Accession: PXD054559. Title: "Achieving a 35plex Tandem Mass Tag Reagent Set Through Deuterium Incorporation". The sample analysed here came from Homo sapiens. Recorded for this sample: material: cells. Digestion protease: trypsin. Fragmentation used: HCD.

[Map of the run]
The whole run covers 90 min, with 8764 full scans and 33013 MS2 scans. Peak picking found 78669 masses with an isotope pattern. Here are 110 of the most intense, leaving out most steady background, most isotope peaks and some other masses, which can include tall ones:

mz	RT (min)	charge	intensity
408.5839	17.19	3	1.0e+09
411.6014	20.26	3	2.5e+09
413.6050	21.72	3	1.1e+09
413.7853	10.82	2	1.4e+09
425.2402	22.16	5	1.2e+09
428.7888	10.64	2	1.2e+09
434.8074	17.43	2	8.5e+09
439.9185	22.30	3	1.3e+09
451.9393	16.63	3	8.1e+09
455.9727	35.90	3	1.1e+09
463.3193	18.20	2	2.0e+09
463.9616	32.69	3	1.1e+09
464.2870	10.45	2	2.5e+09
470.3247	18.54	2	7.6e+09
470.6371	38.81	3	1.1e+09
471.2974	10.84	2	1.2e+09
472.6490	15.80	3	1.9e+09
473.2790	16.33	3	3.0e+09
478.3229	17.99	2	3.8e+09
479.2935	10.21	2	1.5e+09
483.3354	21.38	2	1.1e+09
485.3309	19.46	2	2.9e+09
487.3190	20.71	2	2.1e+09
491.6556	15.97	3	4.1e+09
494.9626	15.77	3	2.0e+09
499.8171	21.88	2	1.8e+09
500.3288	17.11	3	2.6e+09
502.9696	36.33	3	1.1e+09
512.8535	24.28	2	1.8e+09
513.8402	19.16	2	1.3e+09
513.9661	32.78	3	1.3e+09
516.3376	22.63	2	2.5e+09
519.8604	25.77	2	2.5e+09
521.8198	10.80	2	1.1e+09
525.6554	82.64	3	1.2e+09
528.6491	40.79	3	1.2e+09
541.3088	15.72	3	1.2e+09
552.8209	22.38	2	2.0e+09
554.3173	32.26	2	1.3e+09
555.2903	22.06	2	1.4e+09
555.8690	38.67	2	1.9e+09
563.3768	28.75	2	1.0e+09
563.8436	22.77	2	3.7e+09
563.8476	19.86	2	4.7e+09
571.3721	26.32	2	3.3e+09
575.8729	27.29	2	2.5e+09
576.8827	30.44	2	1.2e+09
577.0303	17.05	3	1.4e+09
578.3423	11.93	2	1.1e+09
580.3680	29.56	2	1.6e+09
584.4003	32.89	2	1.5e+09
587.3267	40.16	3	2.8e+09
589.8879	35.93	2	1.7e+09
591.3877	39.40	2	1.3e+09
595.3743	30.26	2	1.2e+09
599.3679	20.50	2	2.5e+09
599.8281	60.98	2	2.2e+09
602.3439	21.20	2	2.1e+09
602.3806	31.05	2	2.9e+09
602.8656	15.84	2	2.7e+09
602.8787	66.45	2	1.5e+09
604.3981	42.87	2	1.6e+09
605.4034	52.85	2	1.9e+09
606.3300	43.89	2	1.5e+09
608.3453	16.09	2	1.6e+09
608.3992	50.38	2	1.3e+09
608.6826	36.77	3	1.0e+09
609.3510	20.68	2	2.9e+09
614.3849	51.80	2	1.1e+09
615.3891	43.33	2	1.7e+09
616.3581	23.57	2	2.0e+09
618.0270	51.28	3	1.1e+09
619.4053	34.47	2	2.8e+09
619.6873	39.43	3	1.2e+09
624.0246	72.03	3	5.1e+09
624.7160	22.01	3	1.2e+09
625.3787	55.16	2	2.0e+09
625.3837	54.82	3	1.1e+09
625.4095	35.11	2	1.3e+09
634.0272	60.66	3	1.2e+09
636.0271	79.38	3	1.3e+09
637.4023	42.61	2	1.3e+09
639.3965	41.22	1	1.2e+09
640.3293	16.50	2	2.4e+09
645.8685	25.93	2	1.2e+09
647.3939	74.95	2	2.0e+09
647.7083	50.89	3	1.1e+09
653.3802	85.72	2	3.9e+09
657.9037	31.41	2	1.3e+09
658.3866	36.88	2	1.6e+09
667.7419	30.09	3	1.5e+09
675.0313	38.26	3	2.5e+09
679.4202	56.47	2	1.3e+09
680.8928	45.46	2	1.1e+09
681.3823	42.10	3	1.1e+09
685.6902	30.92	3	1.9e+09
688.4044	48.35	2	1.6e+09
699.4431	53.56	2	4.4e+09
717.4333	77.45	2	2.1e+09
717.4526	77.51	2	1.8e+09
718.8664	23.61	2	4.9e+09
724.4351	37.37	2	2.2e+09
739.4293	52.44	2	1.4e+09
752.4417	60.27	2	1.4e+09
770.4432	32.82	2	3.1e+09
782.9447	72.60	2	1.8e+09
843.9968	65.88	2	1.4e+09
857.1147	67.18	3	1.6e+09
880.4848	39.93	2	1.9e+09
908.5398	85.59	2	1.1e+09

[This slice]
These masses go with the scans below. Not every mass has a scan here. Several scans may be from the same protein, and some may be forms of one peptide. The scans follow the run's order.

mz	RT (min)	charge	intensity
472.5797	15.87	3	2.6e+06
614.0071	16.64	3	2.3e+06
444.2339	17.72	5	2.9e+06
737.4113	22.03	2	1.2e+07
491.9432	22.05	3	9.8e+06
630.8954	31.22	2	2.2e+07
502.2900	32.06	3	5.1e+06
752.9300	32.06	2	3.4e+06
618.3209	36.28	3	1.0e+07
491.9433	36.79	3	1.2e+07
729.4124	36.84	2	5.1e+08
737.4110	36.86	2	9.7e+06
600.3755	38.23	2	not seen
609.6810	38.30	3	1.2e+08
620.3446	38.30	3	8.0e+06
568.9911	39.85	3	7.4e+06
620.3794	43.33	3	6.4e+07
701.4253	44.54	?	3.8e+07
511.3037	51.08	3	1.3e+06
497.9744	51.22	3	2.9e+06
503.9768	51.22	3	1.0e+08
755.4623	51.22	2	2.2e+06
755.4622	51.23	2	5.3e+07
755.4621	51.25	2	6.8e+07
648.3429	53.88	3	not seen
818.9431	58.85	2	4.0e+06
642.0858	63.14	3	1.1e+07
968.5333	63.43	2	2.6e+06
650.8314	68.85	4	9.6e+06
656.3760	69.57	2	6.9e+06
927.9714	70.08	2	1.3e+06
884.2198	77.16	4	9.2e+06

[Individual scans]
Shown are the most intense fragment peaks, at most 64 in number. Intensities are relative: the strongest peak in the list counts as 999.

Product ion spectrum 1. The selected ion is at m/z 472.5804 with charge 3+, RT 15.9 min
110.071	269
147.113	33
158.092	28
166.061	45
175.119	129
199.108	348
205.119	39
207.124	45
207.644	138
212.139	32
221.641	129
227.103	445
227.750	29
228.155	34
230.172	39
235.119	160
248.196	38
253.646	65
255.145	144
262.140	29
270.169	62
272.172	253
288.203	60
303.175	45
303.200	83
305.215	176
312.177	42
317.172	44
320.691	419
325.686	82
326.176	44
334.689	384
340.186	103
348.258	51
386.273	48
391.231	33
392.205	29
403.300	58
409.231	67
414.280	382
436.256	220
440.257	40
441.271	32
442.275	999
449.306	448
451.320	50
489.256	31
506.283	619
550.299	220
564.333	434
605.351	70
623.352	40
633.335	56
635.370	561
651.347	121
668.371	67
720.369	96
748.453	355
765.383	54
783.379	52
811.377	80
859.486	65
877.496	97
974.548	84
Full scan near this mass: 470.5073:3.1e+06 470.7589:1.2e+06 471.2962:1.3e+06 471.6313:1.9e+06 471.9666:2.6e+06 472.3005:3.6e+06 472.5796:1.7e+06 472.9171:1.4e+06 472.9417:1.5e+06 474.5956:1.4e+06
Top candidate: (tmtpro)-MNTC(cam)VPHPR
Estimated confidence: 0.99
Assigned peaks: y1 at 175.119, y2 at 272.172, y3 at 409.231, y3++ at 205.119, y4 at 506.283, y4++ at 253.646, y5 at 605.351, y6 at 765.383, b1 at 436.256, b2 at 550.299, b3 at 651.347, b4 at 811.377, y1-NH3 at 158.092, y2-NH3 at 255.145, y3-NH3 at 392.205, y4-NH3 at 489.256, b3-H2O at 633.335, a3 at 623.352, a4 at 783.379, imm H at 110.071, tag ion at 305.215

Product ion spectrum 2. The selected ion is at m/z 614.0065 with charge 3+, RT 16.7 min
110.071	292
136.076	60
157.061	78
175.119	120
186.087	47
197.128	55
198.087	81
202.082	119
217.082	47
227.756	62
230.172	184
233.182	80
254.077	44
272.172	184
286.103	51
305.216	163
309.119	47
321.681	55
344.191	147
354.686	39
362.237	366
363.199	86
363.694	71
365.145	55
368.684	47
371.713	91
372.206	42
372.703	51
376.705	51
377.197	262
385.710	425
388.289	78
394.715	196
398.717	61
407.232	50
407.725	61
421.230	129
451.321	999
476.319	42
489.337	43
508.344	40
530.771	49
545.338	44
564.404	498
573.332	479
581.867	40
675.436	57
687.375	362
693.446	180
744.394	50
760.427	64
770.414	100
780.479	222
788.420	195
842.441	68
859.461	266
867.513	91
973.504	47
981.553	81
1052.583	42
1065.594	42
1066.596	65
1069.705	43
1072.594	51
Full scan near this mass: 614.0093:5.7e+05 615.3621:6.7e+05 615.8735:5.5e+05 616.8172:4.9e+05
Top candidate: (tmtpro)-GPNNTANSSEIK(tmtpro)
Estimated confidence: 0.99
Assigned peaks: y1 at 451.321, y2 at 564.404, y3 at 693.446, y4 at 780.479, y5 at 867.513, y6 at 981.553, y7 at 1052.583, b1 at 362.237, b3 at 573.332, b4 at 687.375, b5 at 788.420, b6 at 859.461, b7 at 973.504, y3-H2O at 675.436, b5-H2O at 770.414, b6-NH3 at 842.441, a3 at 545.338, a5 at 760.427, internal AN at 186.087, internal NS at 202.082, internal SE at 217.082, tag ion at 305.216

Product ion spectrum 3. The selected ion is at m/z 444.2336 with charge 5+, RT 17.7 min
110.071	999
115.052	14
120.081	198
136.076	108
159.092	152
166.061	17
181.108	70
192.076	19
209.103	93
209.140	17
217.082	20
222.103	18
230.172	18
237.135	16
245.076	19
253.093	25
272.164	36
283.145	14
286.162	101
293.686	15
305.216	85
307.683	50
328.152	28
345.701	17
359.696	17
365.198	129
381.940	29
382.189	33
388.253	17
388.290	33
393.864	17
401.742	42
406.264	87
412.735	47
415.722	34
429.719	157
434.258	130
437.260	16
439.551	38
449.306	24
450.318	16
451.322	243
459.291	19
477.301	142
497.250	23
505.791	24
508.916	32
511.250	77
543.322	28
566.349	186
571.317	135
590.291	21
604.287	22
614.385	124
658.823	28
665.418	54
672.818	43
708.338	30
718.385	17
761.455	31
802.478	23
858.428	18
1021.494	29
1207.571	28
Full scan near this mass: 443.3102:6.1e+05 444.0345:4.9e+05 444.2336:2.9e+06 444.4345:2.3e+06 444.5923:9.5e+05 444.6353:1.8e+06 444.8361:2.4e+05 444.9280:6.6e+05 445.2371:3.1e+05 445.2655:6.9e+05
Top candidate: (tmtpro)-TAHDEYWHAHVDK(tmtpro)
Estimated confidence: 0.99
Assigned peaks: y1 at 451.322, y2 at 566.349, y3 at 665.418, y4 at 802.478, y4++ at 401.742, y5++ at 437.260, y6++ at 505.791, b1 at 406.264, b2 at 477.301, b3++ at 307.683, b4++ at 365.198, b5 at 858.428, b5++ at 429.719, b6 at 1021.494, b6++ at 511.250, b7 at 1207.571, b7++ at 604.287, b8++ at 672.818, b9++ at 708.338, b2-H2O at 459.291, a2 at 449.306, internal AH-CO at 181.108, internal AH at 209.103, internal HV-CO at 209.140, internal DE-CO at 217.082, internal HV at 237.135, internal DE at 245.076, internal HD at 253.093, imm H at 110.071, imm Y at 136.076, imm W at 159.092, tag ion at 305.216

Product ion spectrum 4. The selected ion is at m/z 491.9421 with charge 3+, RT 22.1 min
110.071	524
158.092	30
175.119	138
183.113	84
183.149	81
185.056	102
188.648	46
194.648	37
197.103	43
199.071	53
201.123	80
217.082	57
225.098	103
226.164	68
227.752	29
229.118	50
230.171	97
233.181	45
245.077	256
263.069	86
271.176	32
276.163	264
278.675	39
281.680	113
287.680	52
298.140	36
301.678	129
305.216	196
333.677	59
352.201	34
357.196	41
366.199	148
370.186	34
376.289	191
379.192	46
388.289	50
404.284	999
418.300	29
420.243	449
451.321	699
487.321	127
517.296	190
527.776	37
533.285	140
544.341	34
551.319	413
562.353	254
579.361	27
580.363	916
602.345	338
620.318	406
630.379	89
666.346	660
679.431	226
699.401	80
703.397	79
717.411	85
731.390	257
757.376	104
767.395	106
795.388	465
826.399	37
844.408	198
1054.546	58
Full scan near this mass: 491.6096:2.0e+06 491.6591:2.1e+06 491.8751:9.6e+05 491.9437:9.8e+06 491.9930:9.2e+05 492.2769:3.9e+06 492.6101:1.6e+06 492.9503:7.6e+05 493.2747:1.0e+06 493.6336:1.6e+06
Top candidate: (tmtpro)-VM(ox)DEVEK(tmtpro)
Estimated confidence: 0.99
Assigned peaks: y1 at 451.321, y1++ at 226.164, y2 at 580.363, y3 at 679.431, b1 at 404.284, b2 at 551.319, b3 at 666.346, b4 at 795.388, y2-H2O at 562.353, y2-H2O++ at 281.680, b2-CH4SO at 487.321, b3-CH4SO at 602.345, b4-CH4SO at 731.390, a1 at 376.289, a4 at 767.395, internal EV-CO at 201.123, internal DE-CO at 217.082, internal EV at 229.118, internal DE at 245.077, internal M(ox)D at 263.069, tag ion at 305.216

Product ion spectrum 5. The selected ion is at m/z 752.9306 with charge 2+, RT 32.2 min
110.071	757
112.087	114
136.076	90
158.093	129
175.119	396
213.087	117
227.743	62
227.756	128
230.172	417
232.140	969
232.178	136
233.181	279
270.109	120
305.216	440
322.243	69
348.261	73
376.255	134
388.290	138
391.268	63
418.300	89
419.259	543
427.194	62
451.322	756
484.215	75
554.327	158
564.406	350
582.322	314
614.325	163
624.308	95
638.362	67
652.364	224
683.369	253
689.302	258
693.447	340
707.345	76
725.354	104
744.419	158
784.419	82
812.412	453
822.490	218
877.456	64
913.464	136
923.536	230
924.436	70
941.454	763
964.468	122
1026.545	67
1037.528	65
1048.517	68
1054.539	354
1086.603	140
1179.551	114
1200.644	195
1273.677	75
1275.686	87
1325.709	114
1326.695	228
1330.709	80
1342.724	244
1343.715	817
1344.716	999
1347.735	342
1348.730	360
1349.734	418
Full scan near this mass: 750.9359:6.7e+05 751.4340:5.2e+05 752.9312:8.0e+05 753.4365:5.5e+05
Top candidate: (tmtpro)-NYTEELK(tmtpro)
Estimated confidence: 0.99
Assigned peaks: y1 at 451.322, y2 at 564.406, y3 at 693.447, y4 at 822.490, y5 at 923.536, y6 at 1086.603, b1 at 419.259, b2 at 582.322, b3 at 683.369, b4 at 812.412, b5 at 941.454, b6 at 1054.539, b5-NH3 at 924.436, a2 at 554.327, a4 at 784.419, a5 at 913.464, a6 at 1026.545, precursor-NH3++ at 744.419, imm Y at 136.076, tag ion at 305.216

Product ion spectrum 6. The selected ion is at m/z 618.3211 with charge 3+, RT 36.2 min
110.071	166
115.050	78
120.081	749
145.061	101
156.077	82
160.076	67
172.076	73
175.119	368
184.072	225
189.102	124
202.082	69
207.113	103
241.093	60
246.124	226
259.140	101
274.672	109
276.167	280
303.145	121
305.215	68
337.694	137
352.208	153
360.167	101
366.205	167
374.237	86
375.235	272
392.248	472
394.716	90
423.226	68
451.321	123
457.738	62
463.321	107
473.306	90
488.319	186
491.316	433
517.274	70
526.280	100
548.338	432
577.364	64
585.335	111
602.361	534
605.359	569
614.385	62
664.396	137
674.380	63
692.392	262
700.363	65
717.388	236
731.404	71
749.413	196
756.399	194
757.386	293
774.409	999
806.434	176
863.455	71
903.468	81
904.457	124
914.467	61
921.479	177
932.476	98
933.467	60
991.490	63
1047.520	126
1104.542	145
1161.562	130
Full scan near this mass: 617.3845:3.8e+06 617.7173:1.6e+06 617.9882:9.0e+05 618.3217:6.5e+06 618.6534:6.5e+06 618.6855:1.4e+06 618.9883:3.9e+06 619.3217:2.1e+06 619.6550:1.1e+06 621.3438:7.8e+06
Top candidate: unidentified

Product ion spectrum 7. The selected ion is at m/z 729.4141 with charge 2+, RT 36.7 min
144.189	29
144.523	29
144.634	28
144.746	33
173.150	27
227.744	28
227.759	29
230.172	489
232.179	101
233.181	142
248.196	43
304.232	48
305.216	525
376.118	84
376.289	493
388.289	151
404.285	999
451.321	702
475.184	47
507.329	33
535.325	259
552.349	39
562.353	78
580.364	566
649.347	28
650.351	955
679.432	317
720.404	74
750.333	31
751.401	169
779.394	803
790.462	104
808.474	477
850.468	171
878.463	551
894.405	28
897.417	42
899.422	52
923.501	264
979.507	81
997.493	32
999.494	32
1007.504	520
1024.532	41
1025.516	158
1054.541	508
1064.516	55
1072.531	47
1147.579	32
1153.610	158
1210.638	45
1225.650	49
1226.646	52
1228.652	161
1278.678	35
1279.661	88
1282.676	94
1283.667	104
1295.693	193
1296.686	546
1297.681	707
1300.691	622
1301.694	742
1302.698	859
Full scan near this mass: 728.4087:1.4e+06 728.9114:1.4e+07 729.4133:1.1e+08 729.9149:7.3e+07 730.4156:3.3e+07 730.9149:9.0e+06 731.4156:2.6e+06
Against scan 4, the neutral mass is about 15.99 Da lighter. Shared peaks include scan 4's b1, y1, y2 and y3. Shifted by that mass: that scan's b2 to 535.325, b3 to 650.351, b4 to 779.394.
Top candidate: (tmtpro)-VMDEVEK(tmtpro)
Estimated confidence: 0.99
Assigned peaks: y1 at 451.321, y2 at 580.364, y3 at 679.432, y4 at 808.474, y5 at 923.501, y6 at 1054.541, b1 at 404.285, b2 at 535.325, b3 at 650.351, b4 at 779.394, b5 at 878.463, b6 at 1007.504, y2-H2O at 562.353, y4-H2O at 790.462, a1 at 376.289, a2 at 507.329, a4 at 751.401, a5 at 850.468, a6 at 979.507, precursor-H2O++ at 720.404, internal MDE at 376.118, internal MDEV at 475.184, tag ion at 305.216

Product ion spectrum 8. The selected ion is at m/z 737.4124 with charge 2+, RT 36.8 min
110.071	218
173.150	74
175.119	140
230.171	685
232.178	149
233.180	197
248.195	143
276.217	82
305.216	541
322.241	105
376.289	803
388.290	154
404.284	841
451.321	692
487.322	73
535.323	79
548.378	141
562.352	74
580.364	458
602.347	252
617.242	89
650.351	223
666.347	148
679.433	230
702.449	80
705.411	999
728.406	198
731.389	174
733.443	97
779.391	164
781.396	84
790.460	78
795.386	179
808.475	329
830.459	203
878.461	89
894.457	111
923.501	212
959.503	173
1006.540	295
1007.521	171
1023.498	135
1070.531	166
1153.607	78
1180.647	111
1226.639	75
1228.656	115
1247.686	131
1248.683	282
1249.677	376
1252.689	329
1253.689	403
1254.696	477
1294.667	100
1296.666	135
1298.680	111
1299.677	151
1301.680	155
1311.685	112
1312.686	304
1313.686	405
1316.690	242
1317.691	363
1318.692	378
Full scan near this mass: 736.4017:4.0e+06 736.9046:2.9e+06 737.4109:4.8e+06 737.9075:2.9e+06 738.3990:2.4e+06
Same neutral mass as scan 4, in a different charge state, but 15 min later. Recurring here: scan 4's b1, b3, b4, y1, y2 and y3.
Top candidate: (tmtpro)-VM(ox)DEVEK(tmtpro)
Estimated confidence: 0.99
Assigned peaks: y1 at 451.321, y2 at 580.364, y3 at 679.433, y4 at 808.475, y5 at 923.501, y6 at 1070.531, b1 at 404.284, b3 at 666.347, b4 at 795.386, b5 at 894.457, b6 at 1023.498, y2-H2O at 562.352, y4-H2O at 790.460, y6-CH4SO at 1006.540, b2-CH4SO at 487.322, b3-CH4SO at 602.347, b4-CH4SO at 731.389, b5-CH4SO at 830.459, b6-CH4SO at 959.503, a1 at 376.289, precursor-CH4SO++ at 705.411, precursor-H2O++ at 728.406, tag ion at 305.216

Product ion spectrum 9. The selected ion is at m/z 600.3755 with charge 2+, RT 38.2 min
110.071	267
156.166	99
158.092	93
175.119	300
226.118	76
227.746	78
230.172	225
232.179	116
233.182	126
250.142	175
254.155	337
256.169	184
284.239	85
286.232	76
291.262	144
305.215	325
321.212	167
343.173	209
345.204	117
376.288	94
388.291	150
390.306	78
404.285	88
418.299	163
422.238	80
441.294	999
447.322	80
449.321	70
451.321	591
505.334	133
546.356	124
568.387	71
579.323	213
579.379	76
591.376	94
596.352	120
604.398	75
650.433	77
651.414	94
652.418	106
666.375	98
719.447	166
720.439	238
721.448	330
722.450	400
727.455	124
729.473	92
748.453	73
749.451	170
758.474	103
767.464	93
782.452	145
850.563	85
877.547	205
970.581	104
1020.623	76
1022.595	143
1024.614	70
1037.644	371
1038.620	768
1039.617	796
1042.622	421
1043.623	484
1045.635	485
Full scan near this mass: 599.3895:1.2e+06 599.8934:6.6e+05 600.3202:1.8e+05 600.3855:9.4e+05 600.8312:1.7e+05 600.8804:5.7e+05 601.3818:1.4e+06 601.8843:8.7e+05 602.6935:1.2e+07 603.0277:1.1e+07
Top candidate: (tmtpro)-ISVPGPAVR
Estimated confidence: 0.90
Assigned peaks: y1 at 175.119, y6 at 596.352, y8 at 782.452, b1 at 418.299, b2 at 505.334, b3 at 604.398, b5 at 758.474, y1-NH3 at 158.092, y6-NH3 at 579.323, a1 at 390.306, precursor-H2O++ at 591.376, tag ion at 305.215

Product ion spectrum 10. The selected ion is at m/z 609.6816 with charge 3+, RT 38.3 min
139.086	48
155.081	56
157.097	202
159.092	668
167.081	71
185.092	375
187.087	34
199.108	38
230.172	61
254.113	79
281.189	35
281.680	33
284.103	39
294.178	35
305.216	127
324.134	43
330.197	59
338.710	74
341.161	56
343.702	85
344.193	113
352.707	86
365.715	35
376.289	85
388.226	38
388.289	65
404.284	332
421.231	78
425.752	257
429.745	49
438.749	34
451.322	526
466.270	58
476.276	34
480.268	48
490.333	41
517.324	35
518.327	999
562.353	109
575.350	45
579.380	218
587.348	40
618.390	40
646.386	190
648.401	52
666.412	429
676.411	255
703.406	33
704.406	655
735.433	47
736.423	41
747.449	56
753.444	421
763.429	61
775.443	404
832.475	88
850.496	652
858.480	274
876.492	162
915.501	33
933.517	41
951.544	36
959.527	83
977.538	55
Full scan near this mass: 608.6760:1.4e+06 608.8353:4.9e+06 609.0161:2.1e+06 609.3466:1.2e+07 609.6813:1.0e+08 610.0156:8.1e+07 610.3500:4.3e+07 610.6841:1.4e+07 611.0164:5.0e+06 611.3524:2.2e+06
Top candidate: (tmtpro)-VNWATTPSSQK(tmtpro)
Estimated confidence: 0.99
Assigned peaks: y1 at 451.322, y2 at 579.380, y3 at 666.412, y4 at 753.444, y5 at 850.496, y5++ at 425.752, y6 at 951.544, y6++ at 476.276, b1 at 404.284, b2 at 518.327, b3 at 704.406, b4 at 775.443, b5 at 876.492, b6 at 977.538, y2-NH3 at 562.353, y2-NH3++ at 281.680, y3-H2O at 648.401, y4-H2O at 735.433, y4-NH3 at 736.423, b5-H2O at 858.480, b6-H2O at 959.527, a1 at 376.289, a2 at 490.333, a3 at 676.411, a4 at 747.449, internal PS-CO at 157.097, internal PS-H2O at 167.081, internal PS at 185.092, internal TP at 199.108, imm W at 159.092, tag ion at 305.216

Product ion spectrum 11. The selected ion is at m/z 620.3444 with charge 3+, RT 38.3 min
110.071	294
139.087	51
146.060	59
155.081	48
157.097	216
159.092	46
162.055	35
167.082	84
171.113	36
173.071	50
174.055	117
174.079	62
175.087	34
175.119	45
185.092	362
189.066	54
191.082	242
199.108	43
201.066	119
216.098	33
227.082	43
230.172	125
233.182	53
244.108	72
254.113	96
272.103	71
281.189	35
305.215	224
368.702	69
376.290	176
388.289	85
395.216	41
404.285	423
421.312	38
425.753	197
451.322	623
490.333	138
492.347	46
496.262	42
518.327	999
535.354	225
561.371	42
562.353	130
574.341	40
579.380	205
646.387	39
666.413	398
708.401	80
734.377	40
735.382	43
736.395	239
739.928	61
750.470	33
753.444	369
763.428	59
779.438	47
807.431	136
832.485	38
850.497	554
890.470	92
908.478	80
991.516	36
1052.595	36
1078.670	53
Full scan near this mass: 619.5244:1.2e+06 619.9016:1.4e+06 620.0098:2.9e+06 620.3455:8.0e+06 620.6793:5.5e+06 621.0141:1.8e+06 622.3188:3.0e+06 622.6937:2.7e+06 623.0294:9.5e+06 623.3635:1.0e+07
Against scan 10, this peptide measures about 31.99 Da heavier. Recurring here: that scan's b1, b2, y1, y2, y3, y4, y5 and y5++. Moved by the same mass: scan 10's b3 to 736.395, b4 to 807.431, b5 to 908.478.
Top candidate: (tmtpro)-VNW(diox)ATTPSSQK(tmtpro)
Estimated confidence: 0.90
Assigned peaks: y1 at 451.322, y2 at 579.380, y3 at 666.413, y4 at 753.444, y5 at 850.497, y5++ at 425.753, y7 at 1052.595, b1 at 404.285, b2 at 518.327, b3 at 736.395, b4 at 807.431, b5 at 908.478, y2-H2O at 561.371, y2-NH3 at 562.353, y5-H2O at 832.485, b5-H2O at 890.470, b6-H2O at 991.516, a1 at 376.290, a2 at 490.333, a3 at 708.401, a4 at 779.438, internal PS-CO at 157.097, internal PS-H2O at 167.082, internal TP-CO at 171.113, internal PS at 185.092, internal TP at 199.108, internal SQ at 216.098, imm W at 159.092, tag ion at 305.215

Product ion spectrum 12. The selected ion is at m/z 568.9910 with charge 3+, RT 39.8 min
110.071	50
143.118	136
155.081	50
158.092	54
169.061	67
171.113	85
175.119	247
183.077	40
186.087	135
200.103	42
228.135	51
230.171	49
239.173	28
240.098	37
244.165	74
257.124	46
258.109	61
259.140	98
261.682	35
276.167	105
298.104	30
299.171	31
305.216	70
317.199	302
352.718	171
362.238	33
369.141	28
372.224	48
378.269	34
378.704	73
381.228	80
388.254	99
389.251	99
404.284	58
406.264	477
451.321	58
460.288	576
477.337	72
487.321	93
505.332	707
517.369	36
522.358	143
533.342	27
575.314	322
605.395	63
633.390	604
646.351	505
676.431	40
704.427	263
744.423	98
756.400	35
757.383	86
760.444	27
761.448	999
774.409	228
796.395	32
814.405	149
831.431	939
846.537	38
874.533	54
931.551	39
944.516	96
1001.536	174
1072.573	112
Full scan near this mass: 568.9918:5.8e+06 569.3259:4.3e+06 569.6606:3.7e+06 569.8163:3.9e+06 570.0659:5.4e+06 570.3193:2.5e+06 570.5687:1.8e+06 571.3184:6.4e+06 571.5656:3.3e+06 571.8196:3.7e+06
Top candidate: (tmtpro)-TVQAGLGQADALTR
Estimated confidence: 0.99
Assigned peaks: y1 at 175.119, y2 at 276.167, y3 at 389.251, y4 at 460.288, y5 at 575.314, y6 at 646.351, y7 at 774.409, y8 at 831.431, y9 at 944.516, y10 at 1001.536, y11 at 1072.573, b1 at 406.264, b2 at 505.332, b3 at 633.390, b4 at 704.427, b5 at 761.448, b6 at 874.533, b7 at 931.551, y1-NH3 at 158.092, y2-NH3 at 259.140, y3-NH3 at 372.224, y7-H2O at 756.400, y7-NH3 at 757.383, y7-H2O++ at 378.704, y8-NH3 at 814.405, b2-H2O at 487.321, b5-NH3 at 744.423, a1 at 378.269, a2 at 477.337, a3 at 605.395, a4 at 676.431, a6 at 846.537, internal GL-CO at 143.118, internal GL at 171.113, internal GQ at 186.087, internal QA at 200.103, internal VQ at 228.135, internal QAG at 257.124, internal ADA at 258.109, internal VQA at 299.171, tag ion at 305.216

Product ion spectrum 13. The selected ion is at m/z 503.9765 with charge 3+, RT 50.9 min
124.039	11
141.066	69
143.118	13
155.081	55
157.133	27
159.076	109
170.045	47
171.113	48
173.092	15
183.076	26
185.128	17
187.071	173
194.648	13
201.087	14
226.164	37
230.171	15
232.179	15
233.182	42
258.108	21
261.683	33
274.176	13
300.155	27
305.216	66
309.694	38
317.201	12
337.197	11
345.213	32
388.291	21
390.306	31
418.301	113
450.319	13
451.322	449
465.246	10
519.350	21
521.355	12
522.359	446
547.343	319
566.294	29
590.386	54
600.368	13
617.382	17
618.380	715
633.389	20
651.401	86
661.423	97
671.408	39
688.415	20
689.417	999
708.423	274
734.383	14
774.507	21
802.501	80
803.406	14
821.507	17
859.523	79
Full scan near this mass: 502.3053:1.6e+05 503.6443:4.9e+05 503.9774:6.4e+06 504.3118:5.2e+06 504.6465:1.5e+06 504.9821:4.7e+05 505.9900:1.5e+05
Top candidate: (tmtpro)-LEAALGEAK(tmtpro)
Estimated confidence: 0.99
Assigned peaks: y1 at 451.322, y1++ at 226.164, y2 at 522.359, y2++ at 261.683, y3 at 651.401, y4 at 708.423, y5 at 821.507, b1 at 418.301, b2 at 547.343, b3 at 618.380, b4 at 689.417, b5 at 802.501, b6 at 859.523, y3-H2O at 633.389, y3-H2O++ at 317.201, b3-H2O at 600.368, b4-H2O at 671.408, a1 at 390.306, a2 at 519.350, a3 at 590.386, a4 at 661.423, a5 at 774.507, internal LG-CO at 143.118, internal AL-CO at 157.133, internal GE-CO at 159.076, internal LG at 171.113, internal EA-CO at 173.092, internal EA-H2O at 183.076, internal AL at 185.128, internal GE at 187.071, internal EA at 201.087, internal GEA at 258.108, internal LGE at 300.155, tag ion at 305.216

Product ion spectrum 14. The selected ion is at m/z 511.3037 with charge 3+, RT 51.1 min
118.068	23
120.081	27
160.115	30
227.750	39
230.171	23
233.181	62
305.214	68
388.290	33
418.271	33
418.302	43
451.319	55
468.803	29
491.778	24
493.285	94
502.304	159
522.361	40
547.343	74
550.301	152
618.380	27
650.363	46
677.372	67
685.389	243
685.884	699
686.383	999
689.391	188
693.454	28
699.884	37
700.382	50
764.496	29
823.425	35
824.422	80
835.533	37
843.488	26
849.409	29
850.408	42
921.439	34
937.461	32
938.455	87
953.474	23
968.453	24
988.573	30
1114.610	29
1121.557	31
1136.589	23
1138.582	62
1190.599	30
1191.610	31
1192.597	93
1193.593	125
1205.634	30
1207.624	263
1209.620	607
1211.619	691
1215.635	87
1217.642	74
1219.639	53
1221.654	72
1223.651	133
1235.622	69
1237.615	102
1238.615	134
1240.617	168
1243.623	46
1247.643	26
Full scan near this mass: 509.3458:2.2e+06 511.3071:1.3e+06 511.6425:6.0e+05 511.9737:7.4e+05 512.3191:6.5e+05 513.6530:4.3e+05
Top candidate: (tmtpro)-LEAALGEAK(tmtpro), carrying a sodium ion in place of a proton (+21.982 Da) at an undetermined site
Estimated confidence: 0.40
Competing matches: something else - 0.60
Assigned peaks: y1 at 451.319, y2 at 522.361, y5 at 843.488, y7++ at 493.285, y8 at 1114.610, b1 at 418.302, b2 at 547.343, b3 at 618.380, tag ion at 305.214

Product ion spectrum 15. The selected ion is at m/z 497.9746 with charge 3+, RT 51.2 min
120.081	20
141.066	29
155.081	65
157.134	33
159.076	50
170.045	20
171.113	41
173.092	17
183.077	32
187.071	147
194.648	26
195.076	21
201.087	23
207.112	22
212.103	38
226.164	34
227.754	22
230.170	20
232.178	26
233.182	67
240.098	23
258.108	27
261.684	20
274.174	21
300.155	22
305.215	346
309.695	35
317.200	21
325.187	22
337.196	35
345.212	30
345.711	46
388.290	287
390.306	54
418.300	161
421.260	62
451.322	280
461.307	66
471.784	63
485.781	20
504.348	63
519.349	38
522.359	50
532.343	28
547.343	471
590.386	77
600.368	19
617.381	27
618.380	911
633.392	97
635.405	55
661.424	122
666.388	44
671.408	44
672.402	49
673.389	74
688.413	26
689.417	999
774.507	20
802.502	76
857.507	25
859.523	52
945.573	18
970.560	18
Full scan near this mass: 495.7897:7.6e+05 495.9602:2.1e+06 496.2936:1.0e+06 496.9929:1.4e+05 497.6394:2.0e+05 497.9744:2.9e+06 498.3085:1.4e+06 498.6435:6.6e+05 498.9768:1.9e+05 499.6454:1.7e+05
Relative to scan 13, the neutral mass is about 18.01 Da lighter. The peaks in common include scan 13's b3, b4, b5, b6, y1, y1++, y2 and y2++. Shifted by that mass: that scan's y3 to 633.392.
Top candidate: (tmtpro)-LEAALGE(-h2o)AK(tmtpro)
Estimated confidence: 0.90
Assigned peaks: y1 at 451.322, y1++ at 226.164, y2 at 522.359, y2++ at 261.684, y3 at 633.392, y3++ at 317.200, y4++ at 345.711, y7 at 945.573, b1 at 418.300, b2 at 547.343, b3 at 618.380, b4 at 689.417, b5 at 802.502, b6 at 859.523, b7 at 970.560, y2-H2O at 504.348, y4-H2O at 672.402, y4-NH3 at 673.389, y4-NH3++ at 337.196, y6-NH3 at 857.507, b3-H2O at 600.368, b4-H2O at 671.408, a1 at 390.306, a2 at 519.349, a3 at 590.386, a4 at 661.424, a5 at 774.507, internal E(-h2o)A-CO at 155.081, internal LG at 171.113, internal EA-CO at 173.092, internal E(-h2o)A at 183.077, internal EA at 201.087, internal GE(-h2o)A at 240.098, tag ion at 305.215

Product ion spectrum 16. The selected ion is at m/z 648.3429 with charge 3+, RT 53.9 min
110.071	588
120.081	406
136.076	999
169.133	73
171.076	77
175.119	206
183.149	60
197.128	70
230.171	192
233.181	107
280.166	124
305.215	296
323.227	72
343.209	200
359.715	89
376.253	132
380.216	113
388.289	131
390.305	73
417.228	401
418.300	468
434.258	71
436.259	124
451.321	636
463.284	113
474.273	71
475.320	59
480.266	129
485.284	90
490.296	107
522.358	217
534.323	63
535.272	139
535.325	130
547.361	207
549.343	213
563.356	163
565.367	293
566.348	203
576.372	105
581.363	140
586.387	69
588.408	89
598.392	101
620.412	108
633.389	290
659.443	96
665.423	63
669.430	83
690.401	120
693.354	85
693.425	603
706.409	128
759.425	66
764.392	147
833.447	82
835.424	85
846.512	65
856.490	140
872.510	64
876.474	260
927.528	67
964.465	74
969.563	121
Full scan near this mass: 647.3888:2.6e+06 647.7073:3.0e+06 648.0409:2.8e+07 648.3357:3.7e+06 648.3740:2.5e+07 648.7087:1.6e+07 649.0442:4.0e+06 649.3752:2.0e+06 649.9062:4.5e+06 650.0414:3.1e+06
Top candidate: (tmtpro)-LFQYASTDM(ox)DK(tmtpro)
Estimated confidence: 0.99
Assigned peaks: y1 at 451.321, y2 at 566.348, b1 at 418.300, b2 at 565.367, b3 at 693.425, b4 at 856.490, b5 at 927.528, b2-H2O at 547.361, a1 at 390.305, imm F at 120.081, imm Y at 136.076, tag ion at 305.215

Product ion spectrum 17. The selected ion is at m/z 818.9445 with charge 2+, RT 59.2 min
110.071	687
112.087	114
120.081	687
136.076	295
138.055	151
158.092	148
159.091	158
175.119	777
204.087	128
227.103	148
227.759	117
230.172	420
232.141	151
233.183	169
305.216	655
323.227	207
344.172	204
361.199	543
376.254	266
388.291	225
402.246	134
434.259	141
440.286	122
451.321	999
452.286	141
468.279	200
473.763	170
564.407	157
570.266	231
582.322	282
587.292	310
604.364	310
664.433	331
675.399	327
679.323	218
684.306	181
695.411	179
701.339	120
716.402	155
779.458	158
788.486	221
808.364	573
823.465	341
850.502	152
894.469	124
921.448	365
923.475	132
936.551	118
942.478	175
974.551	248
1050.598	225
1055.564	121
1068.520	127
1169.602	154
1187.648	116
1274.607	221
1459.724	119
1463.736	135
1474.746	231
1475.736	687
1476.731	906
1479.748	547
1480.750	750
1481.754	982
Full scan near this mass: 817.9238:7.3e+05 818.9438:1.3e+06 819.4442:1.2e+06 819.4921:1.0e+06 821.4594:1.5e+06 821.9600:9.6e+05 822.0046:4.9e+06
Top candidate: (tmtpro)-YNLQLNPEWR
Estimated confidence: 0.99
Assigned peaks: y1 at 175.119, y2 at 361.199, y4 at 587.292, y5 at 701.339, y7 at 942.478, y8 at 1055.564, y9 at 1169.602, b1 at 468.279, b2 at 582.322, b3 at 695.411, b4 at 823.465, b5 at 936.551, b6 at 1050.598, y1-NH3 at 158.092, y2-NH3 at 344.172, y4-NH3 at 570.266, y5-NH3 at 684.306, a1 at 440.286, imm R-NH3 at 112.087, imm Y at 136.076, imm W at 159.091, tag ion at 305.216

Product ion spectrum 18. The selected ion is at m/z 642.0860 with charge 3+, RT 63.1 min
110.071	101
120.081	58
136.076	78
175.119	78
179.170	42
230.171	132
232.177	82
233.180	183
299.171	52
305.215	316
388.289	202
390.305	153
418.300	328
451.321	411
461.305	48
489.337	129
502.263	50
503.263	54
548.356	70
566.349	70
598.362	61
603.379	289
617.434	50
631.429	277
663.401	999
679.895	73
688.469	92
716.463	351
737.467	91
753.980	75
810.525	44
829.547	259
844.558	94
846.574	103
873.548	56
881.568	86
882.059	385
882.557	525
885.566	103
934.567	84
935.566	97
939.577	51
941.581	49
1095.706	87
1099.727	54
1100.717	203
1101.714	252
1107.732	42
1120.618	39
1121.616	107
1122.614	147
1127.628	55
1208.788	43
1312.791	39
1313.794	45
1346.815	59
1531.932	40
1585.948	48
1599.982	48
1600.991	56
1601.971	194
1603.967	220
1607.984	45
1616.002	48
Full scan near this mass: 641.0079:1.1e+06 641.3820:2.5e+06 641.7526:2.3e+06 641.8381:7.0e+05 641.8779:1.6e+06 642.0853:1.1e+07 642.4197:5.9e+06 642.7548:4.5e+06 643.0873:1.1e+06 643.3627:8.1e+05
Top candidate: (tmtpro)-IANLLK(tmtpro)PDK(tmtpro)
Estimated confidence: 0.99
Assigned peaks: y1 at 451.321, y2 at 566.349, y3 at 663.401, y4 at 1095.706, y4++ at 548.356, y5 at 1208.788, y8++ at 753.980, b1 at 418.300, b2 at 489.337, b3 at 603.379, b4 at 716.463, b5 at 829.547, b6++ at 631.429, b8++ at 737.467, a1 at 390.305, a4 at 688.469, internal ANL at 299.171, tag ion at 305.215

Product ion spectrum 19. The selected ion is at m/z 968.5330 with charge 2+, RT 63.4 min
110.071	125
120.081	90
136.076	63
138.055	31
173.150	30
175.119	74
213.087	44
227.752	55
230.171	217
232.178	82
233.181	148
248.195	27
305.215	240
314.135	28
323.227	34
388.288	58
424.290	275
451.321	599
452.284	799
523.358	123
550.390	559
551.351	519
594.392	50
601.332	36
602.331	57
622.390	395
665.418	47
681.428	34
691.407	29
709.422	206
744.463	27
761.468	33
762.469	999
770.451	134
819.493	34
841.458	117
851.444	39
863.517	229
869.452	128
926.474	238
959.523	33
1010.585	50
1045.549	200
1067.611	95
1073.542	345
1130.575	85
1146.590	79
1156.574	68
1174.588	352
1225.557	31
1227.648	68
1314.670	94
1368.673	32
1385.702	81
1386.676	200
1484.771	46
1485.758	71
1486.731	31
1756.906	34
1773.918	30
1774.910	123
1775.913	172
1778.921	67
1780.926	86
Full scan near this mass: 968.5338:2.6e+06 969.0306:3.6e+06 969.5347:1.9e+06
Top candidate: (tmtpro)-FVASC(cam)GFTPDVK(tmtpro)
Estimated confidence: 0.99
Assigned peaks: y1 at 451.321, y2 at 550.390, y3 at 665.418, y4 at 762.469, y5 at 863.517, y6 at 1010.585, y7 at 1067.611, y8 at 1227.648, y9 at 1314.670, y10 at 1385.702, y11 at 1484.771, b1 at 452.284, b2 at 551.351, b3 at 622.390, b4 at 709.422, b5 at 869.452, b6 at 926.474, b7 at 1073.542, b8 at 1174.588, b10 at 1386.676, y4-H2O at 744.463, b4-H2O at 691.407, b5-H2O at 851.444, b8-H2O at 1156.574, b10-H2O at 1368.673, a1 at 424.290, a2 at 523.358, a3 at 594.392, a4 at 681.428, a5 at 841.458, a7 at 1045.549, a8 at 1146.590, precursor-H2O++ at 959.523, internal PD at 213.087, internal TPD at 314.135, imm F at 120.081, tag ion at 305.215

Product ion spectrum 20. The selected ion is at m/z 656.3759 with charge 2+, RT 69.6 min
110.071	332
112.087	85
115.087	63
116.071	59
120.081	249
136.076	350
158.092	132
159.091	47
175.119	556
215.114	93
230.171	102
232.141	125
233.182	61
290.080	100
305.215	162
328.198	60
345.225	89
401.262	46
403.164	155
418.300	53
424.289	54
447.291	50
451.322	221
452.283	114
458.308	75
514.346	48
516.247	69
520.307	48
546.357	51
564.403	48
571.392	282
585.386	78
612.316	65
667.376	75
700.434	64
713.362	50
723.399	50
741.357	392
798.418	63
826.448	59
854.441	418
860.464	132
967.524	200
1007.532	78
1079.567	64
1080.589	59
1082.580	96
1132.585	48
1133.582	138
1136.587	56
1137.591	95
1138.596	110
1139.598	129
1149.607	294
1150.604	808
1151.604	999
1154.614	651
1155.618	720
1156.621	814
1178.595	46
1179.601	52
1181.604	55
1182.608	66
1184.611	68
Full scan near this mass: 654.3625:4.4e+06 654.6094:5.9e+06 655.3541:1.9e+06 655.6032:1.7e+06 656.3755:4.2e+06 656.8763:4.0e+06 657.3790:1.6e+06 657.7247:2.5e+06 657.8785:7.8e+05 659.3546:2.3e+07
Top candidate: (tmtpro)-FC(cam)ELLIGR
Estimated confidence: 0.99
Assigned peaks: y1 at 175.119, y2 at 232.141, y3 at 345.225, y4 at 458.308, y5 at 571.392, y6 at 700.434, y7 at 860.464, b1 at 452.283, b2 at 612.316, b3 at 741.357, b4 at 854.441, b5 at 967.524, y1-NH3 at 158.092, y2-NH3 at 215.114, y3-NH3 at 328.198, a1 at 424.289, a3 at 713.362, a4 at 826.448, internal C(cam)EL at 403.164, internal C(cam)ELL at 516.247, imm R-NH3 at 112.087, imm F at 120.081, tag ion at 305.215

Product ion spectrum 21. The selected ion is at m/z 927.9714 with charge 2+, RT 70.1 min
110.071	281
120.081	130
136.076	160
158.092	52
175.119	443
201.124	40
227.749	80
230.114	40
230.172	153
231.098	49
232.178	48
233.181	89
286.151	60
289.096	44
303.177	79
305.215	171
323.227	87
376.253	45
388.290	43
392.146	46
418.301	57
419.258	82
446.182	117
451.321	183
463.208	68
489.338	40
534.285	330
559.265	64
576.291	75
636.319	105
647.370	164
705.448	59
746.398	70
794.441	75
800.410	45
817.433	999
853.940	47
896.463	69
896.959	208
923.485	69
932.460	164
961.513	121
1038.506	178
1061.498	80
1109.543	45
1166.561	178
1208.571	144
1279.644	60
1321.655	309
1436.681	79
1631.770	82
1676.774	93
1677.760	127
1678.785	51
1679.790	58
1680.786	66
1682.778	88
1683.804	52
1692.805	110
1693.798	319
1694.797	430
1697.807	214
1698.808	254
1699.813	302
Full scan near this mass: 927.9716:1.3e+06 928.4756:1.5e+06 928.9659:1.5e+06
Top candidate: (tmtpro)-NDIFEDAGILC(cam)QR
Estimated confidence: 0.99
Assigned peaks: y1 at 175.119, y2 at 303.177, y3 at 463.208, y4 at 576.291, y6 at 746.398, y7 at 817.433, y8 at 932.460, y9 at 1061.498, y10 at 1208.571, y11 at 1321.655, y12 at 1436.681, b1 at 419.258, b2 at 534.285, b3 at 647.370, b4 at 794.441, b5 at 923.485, b6 at 1038.506, b7 at 1109.543, b8 at 1166.561, b9 at 1279.644, y1-NH3 at 158.092, y2-NH3 at 286.151, y3-NH3 at 446.182, y4-NH3 at 559.265, y7-NH3 at 800.410, internal C(cam)Q at 289.096, internal FED at 392.146, imm F at 120.081, tag ion at 305.215

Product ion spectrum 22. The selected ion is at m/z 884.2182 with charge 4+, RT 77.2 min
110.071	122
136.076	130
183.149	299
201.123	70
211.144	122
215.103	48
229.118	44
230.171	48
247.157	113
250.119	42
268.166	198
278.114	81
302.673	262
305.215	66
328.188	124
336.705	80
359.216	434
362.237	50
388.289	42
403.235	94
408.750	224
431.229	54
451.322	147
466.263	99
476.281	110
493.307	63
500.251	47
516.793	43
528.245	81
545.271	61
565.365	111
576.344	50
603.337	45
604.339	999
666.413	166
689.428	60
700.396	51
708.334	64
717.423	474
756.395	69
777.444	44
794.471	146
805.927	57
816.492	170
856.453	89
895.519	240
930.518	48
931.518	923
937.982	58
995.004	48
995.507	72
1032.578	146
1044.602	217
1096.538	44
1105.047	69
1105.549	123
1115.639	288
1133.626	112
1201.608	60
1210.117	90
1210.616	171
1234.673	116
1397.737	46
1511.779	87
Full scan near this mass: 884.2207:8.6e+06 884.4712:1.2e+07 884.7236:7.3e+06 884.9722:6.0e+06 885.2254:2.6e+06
Top candidate: (tmtpro)-GNQLVDLAPLGYNYTVNYTTHTQTNK(tmtpro)
Estimated confidence: 0.99
Assigned peaks: y1 at 451.322, y2 at 565.365, y3 at 666.413, y4 at 794.471, y5 at 895.519, y6 at 1032.578, y6++ at 516.793, y7 at 1133.626, y8 at 1234.673, y9 at 1397.737, y10 at 1511.779, y10++ at 756.395, y11++ at 805.927, y12++ at 856.453, y13++ at 937.982, y14++ at 995.004, y16++ at 1105.047, y18++ at 1210.117, b1 at 362.237, b2 at 476.281, b3 at 604.339, b4 at 717.423, b5 at 816.492, b6 at 931.518, b7 at 1044.602, b8 at 1115.639, y4-NH3 at 777.444, y16-NH3++ at 1096.538, y18-NH3++ at 1201.608, b4-NH3 at 700.396, a3 at 576.344, a4 at 689.428, internal PL-CO at 183.149, internal TV at 201.123, internal PL at 211.144, internal VD at 215.103, internal DL at 229.118, internal YN-CO at 250.119, internal PLG at 268.166, internal YN at 278.114, internal LVD at 328.188, internal PLGY at 431.229, internal PLGYN at 545.271, internal PLGYNY at 708.334, imm H at 110.071, imm Y at 136.076, tag ion at 305.215, y14++ 13C at 995.507, y16++ 13C at 1105.549, y18++ 13C at 1210.616

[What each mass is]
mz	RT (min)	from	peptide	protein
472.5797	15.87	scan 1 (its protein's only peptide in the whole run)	(tmtpro)-MNTC(cam)VPHPR	NCAPH2 (rests on one peptide)
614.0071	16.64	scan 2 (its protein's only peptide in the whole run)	(tmtpro)-GPNNTANSSEIK(tmtpro)	ZNF800 (rests on one peptide)
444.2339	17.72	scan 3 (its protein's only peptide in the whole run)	(tmtpro)-TAHDEYWHAHVDK(tmtpro)	OGFOD3 (rests on one peptide)
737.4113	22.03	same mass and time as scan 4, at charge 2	(tmtpro)-VM(ox)DEVEK(tmtpro)	LUC7L2
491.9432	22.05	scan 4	(tmtpro)-VM(ox)DEVEK(tmtpro)	LUC7L2
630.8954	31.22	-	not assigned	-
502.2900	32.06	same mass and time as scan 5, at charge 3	(tmtpro)-NYTEELK(tmtpro)	DTX2
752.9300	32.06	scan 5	(tmtpro)-NYTEELK(tmtpro)	DTX2
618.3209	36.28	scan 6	not assigned	-
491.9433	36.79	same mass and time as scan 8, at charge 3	(tmtpro)-VM(ox)DEVEK(tmtpro)	LUC7L2
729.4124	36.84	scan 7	(tmtpro)-VMDEVEK(tmtpro)	LUC7L2
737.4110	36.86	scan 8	(tmtpro)-VM(ox)DEVEK(tmtpro)	LUC7L2
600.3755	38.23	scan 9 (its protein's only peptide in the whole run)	(tmtpro)-ISVPGPAVR	SUGCT (rests on one peptide)
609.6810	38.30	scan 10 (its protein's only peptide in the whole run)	(tmtpro)-VNWATTPSSQK(tmtpro)	TIA1 (or a close relative) (rests on one peptide)
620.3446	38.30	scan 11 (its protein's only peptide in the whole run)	(tmtpro)-VNW(diox)ATTPSSQK(tmtpro)	TIA1 (or a close relative) (rests on one peptide)
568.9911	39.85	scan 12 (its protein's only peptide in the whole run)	(tmtpro)-TVQAGLGQADALTR	TARBP1 (rests on one peptide)
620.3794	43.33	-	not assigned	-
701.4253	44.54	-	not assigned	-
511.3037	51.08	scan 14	(tmtpro)-LEAALGEAK(tmtpro) plus a sodium ion in place of a proton (+21.982 Da), site not determined (only a guess)	LMNA, if the peptide is right
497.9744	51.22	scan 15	(tmtpro)-LEAALGE(-h2o)AK(tmtpro)	LMNA
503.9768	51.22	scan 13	(tmtpro)-LEAALGEAK(tmtpro)	LMNA
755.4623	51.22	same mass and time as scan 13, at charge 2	(tmtpro)-LEAALGEAK(tmtpro)	LMNA
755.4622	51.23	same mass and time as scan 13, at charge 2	(tmtpro)-LEAALGEAK(tmtpro)	LMNA
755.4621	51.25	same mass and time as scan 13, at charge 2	(tmtpro)-LEAALGEAK(tmtpro)	LMNA
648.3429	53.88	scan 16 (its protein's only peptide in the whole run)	(tmtpro)-LFQYASTDM(ox)DK(tmtpro)	MEF2A (or a close relative) (rests on one peptide)
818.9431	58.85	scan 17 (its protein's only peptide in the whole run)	(tmtpro)-YNLQLNPEWR	PIH1D1 (rests on one peptide)
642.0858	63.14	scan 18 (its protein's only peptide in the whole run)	(tmtpro)-IANLLK(tmtpro)PDK(tmtpro)	RBP1 (rests on one peptide)
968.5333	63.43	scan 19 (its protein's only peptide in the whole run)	(tmtpro)-FVASC(cam)GFTPDVK(tmtpro)	TBL2 (rests on one peptide)
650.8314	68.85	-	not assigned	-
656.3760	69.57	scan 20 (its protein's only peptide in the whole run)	(tmtpro)-FC(cam)ELLIGR	ANKRD17 (rests on one peptide)
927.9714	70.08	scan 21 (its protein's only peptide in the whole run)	(tmtpro)-NDIFEDAGILC(cam)QR	EXOC5 (rests on one peptide)
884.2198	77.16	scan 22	(tmtpro)-GNQLVDLAPLGYNYTVNYTTHTQTNK(tmtpro)	DTX2

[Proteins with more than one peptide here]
- Scans 5 and 22: 2 peptides of Probable E3 ubiquitin-protein ligase DTX2 (DTX2, Q86UW9). These scans cover residues 139-164 and 399-405 of its 622 residues.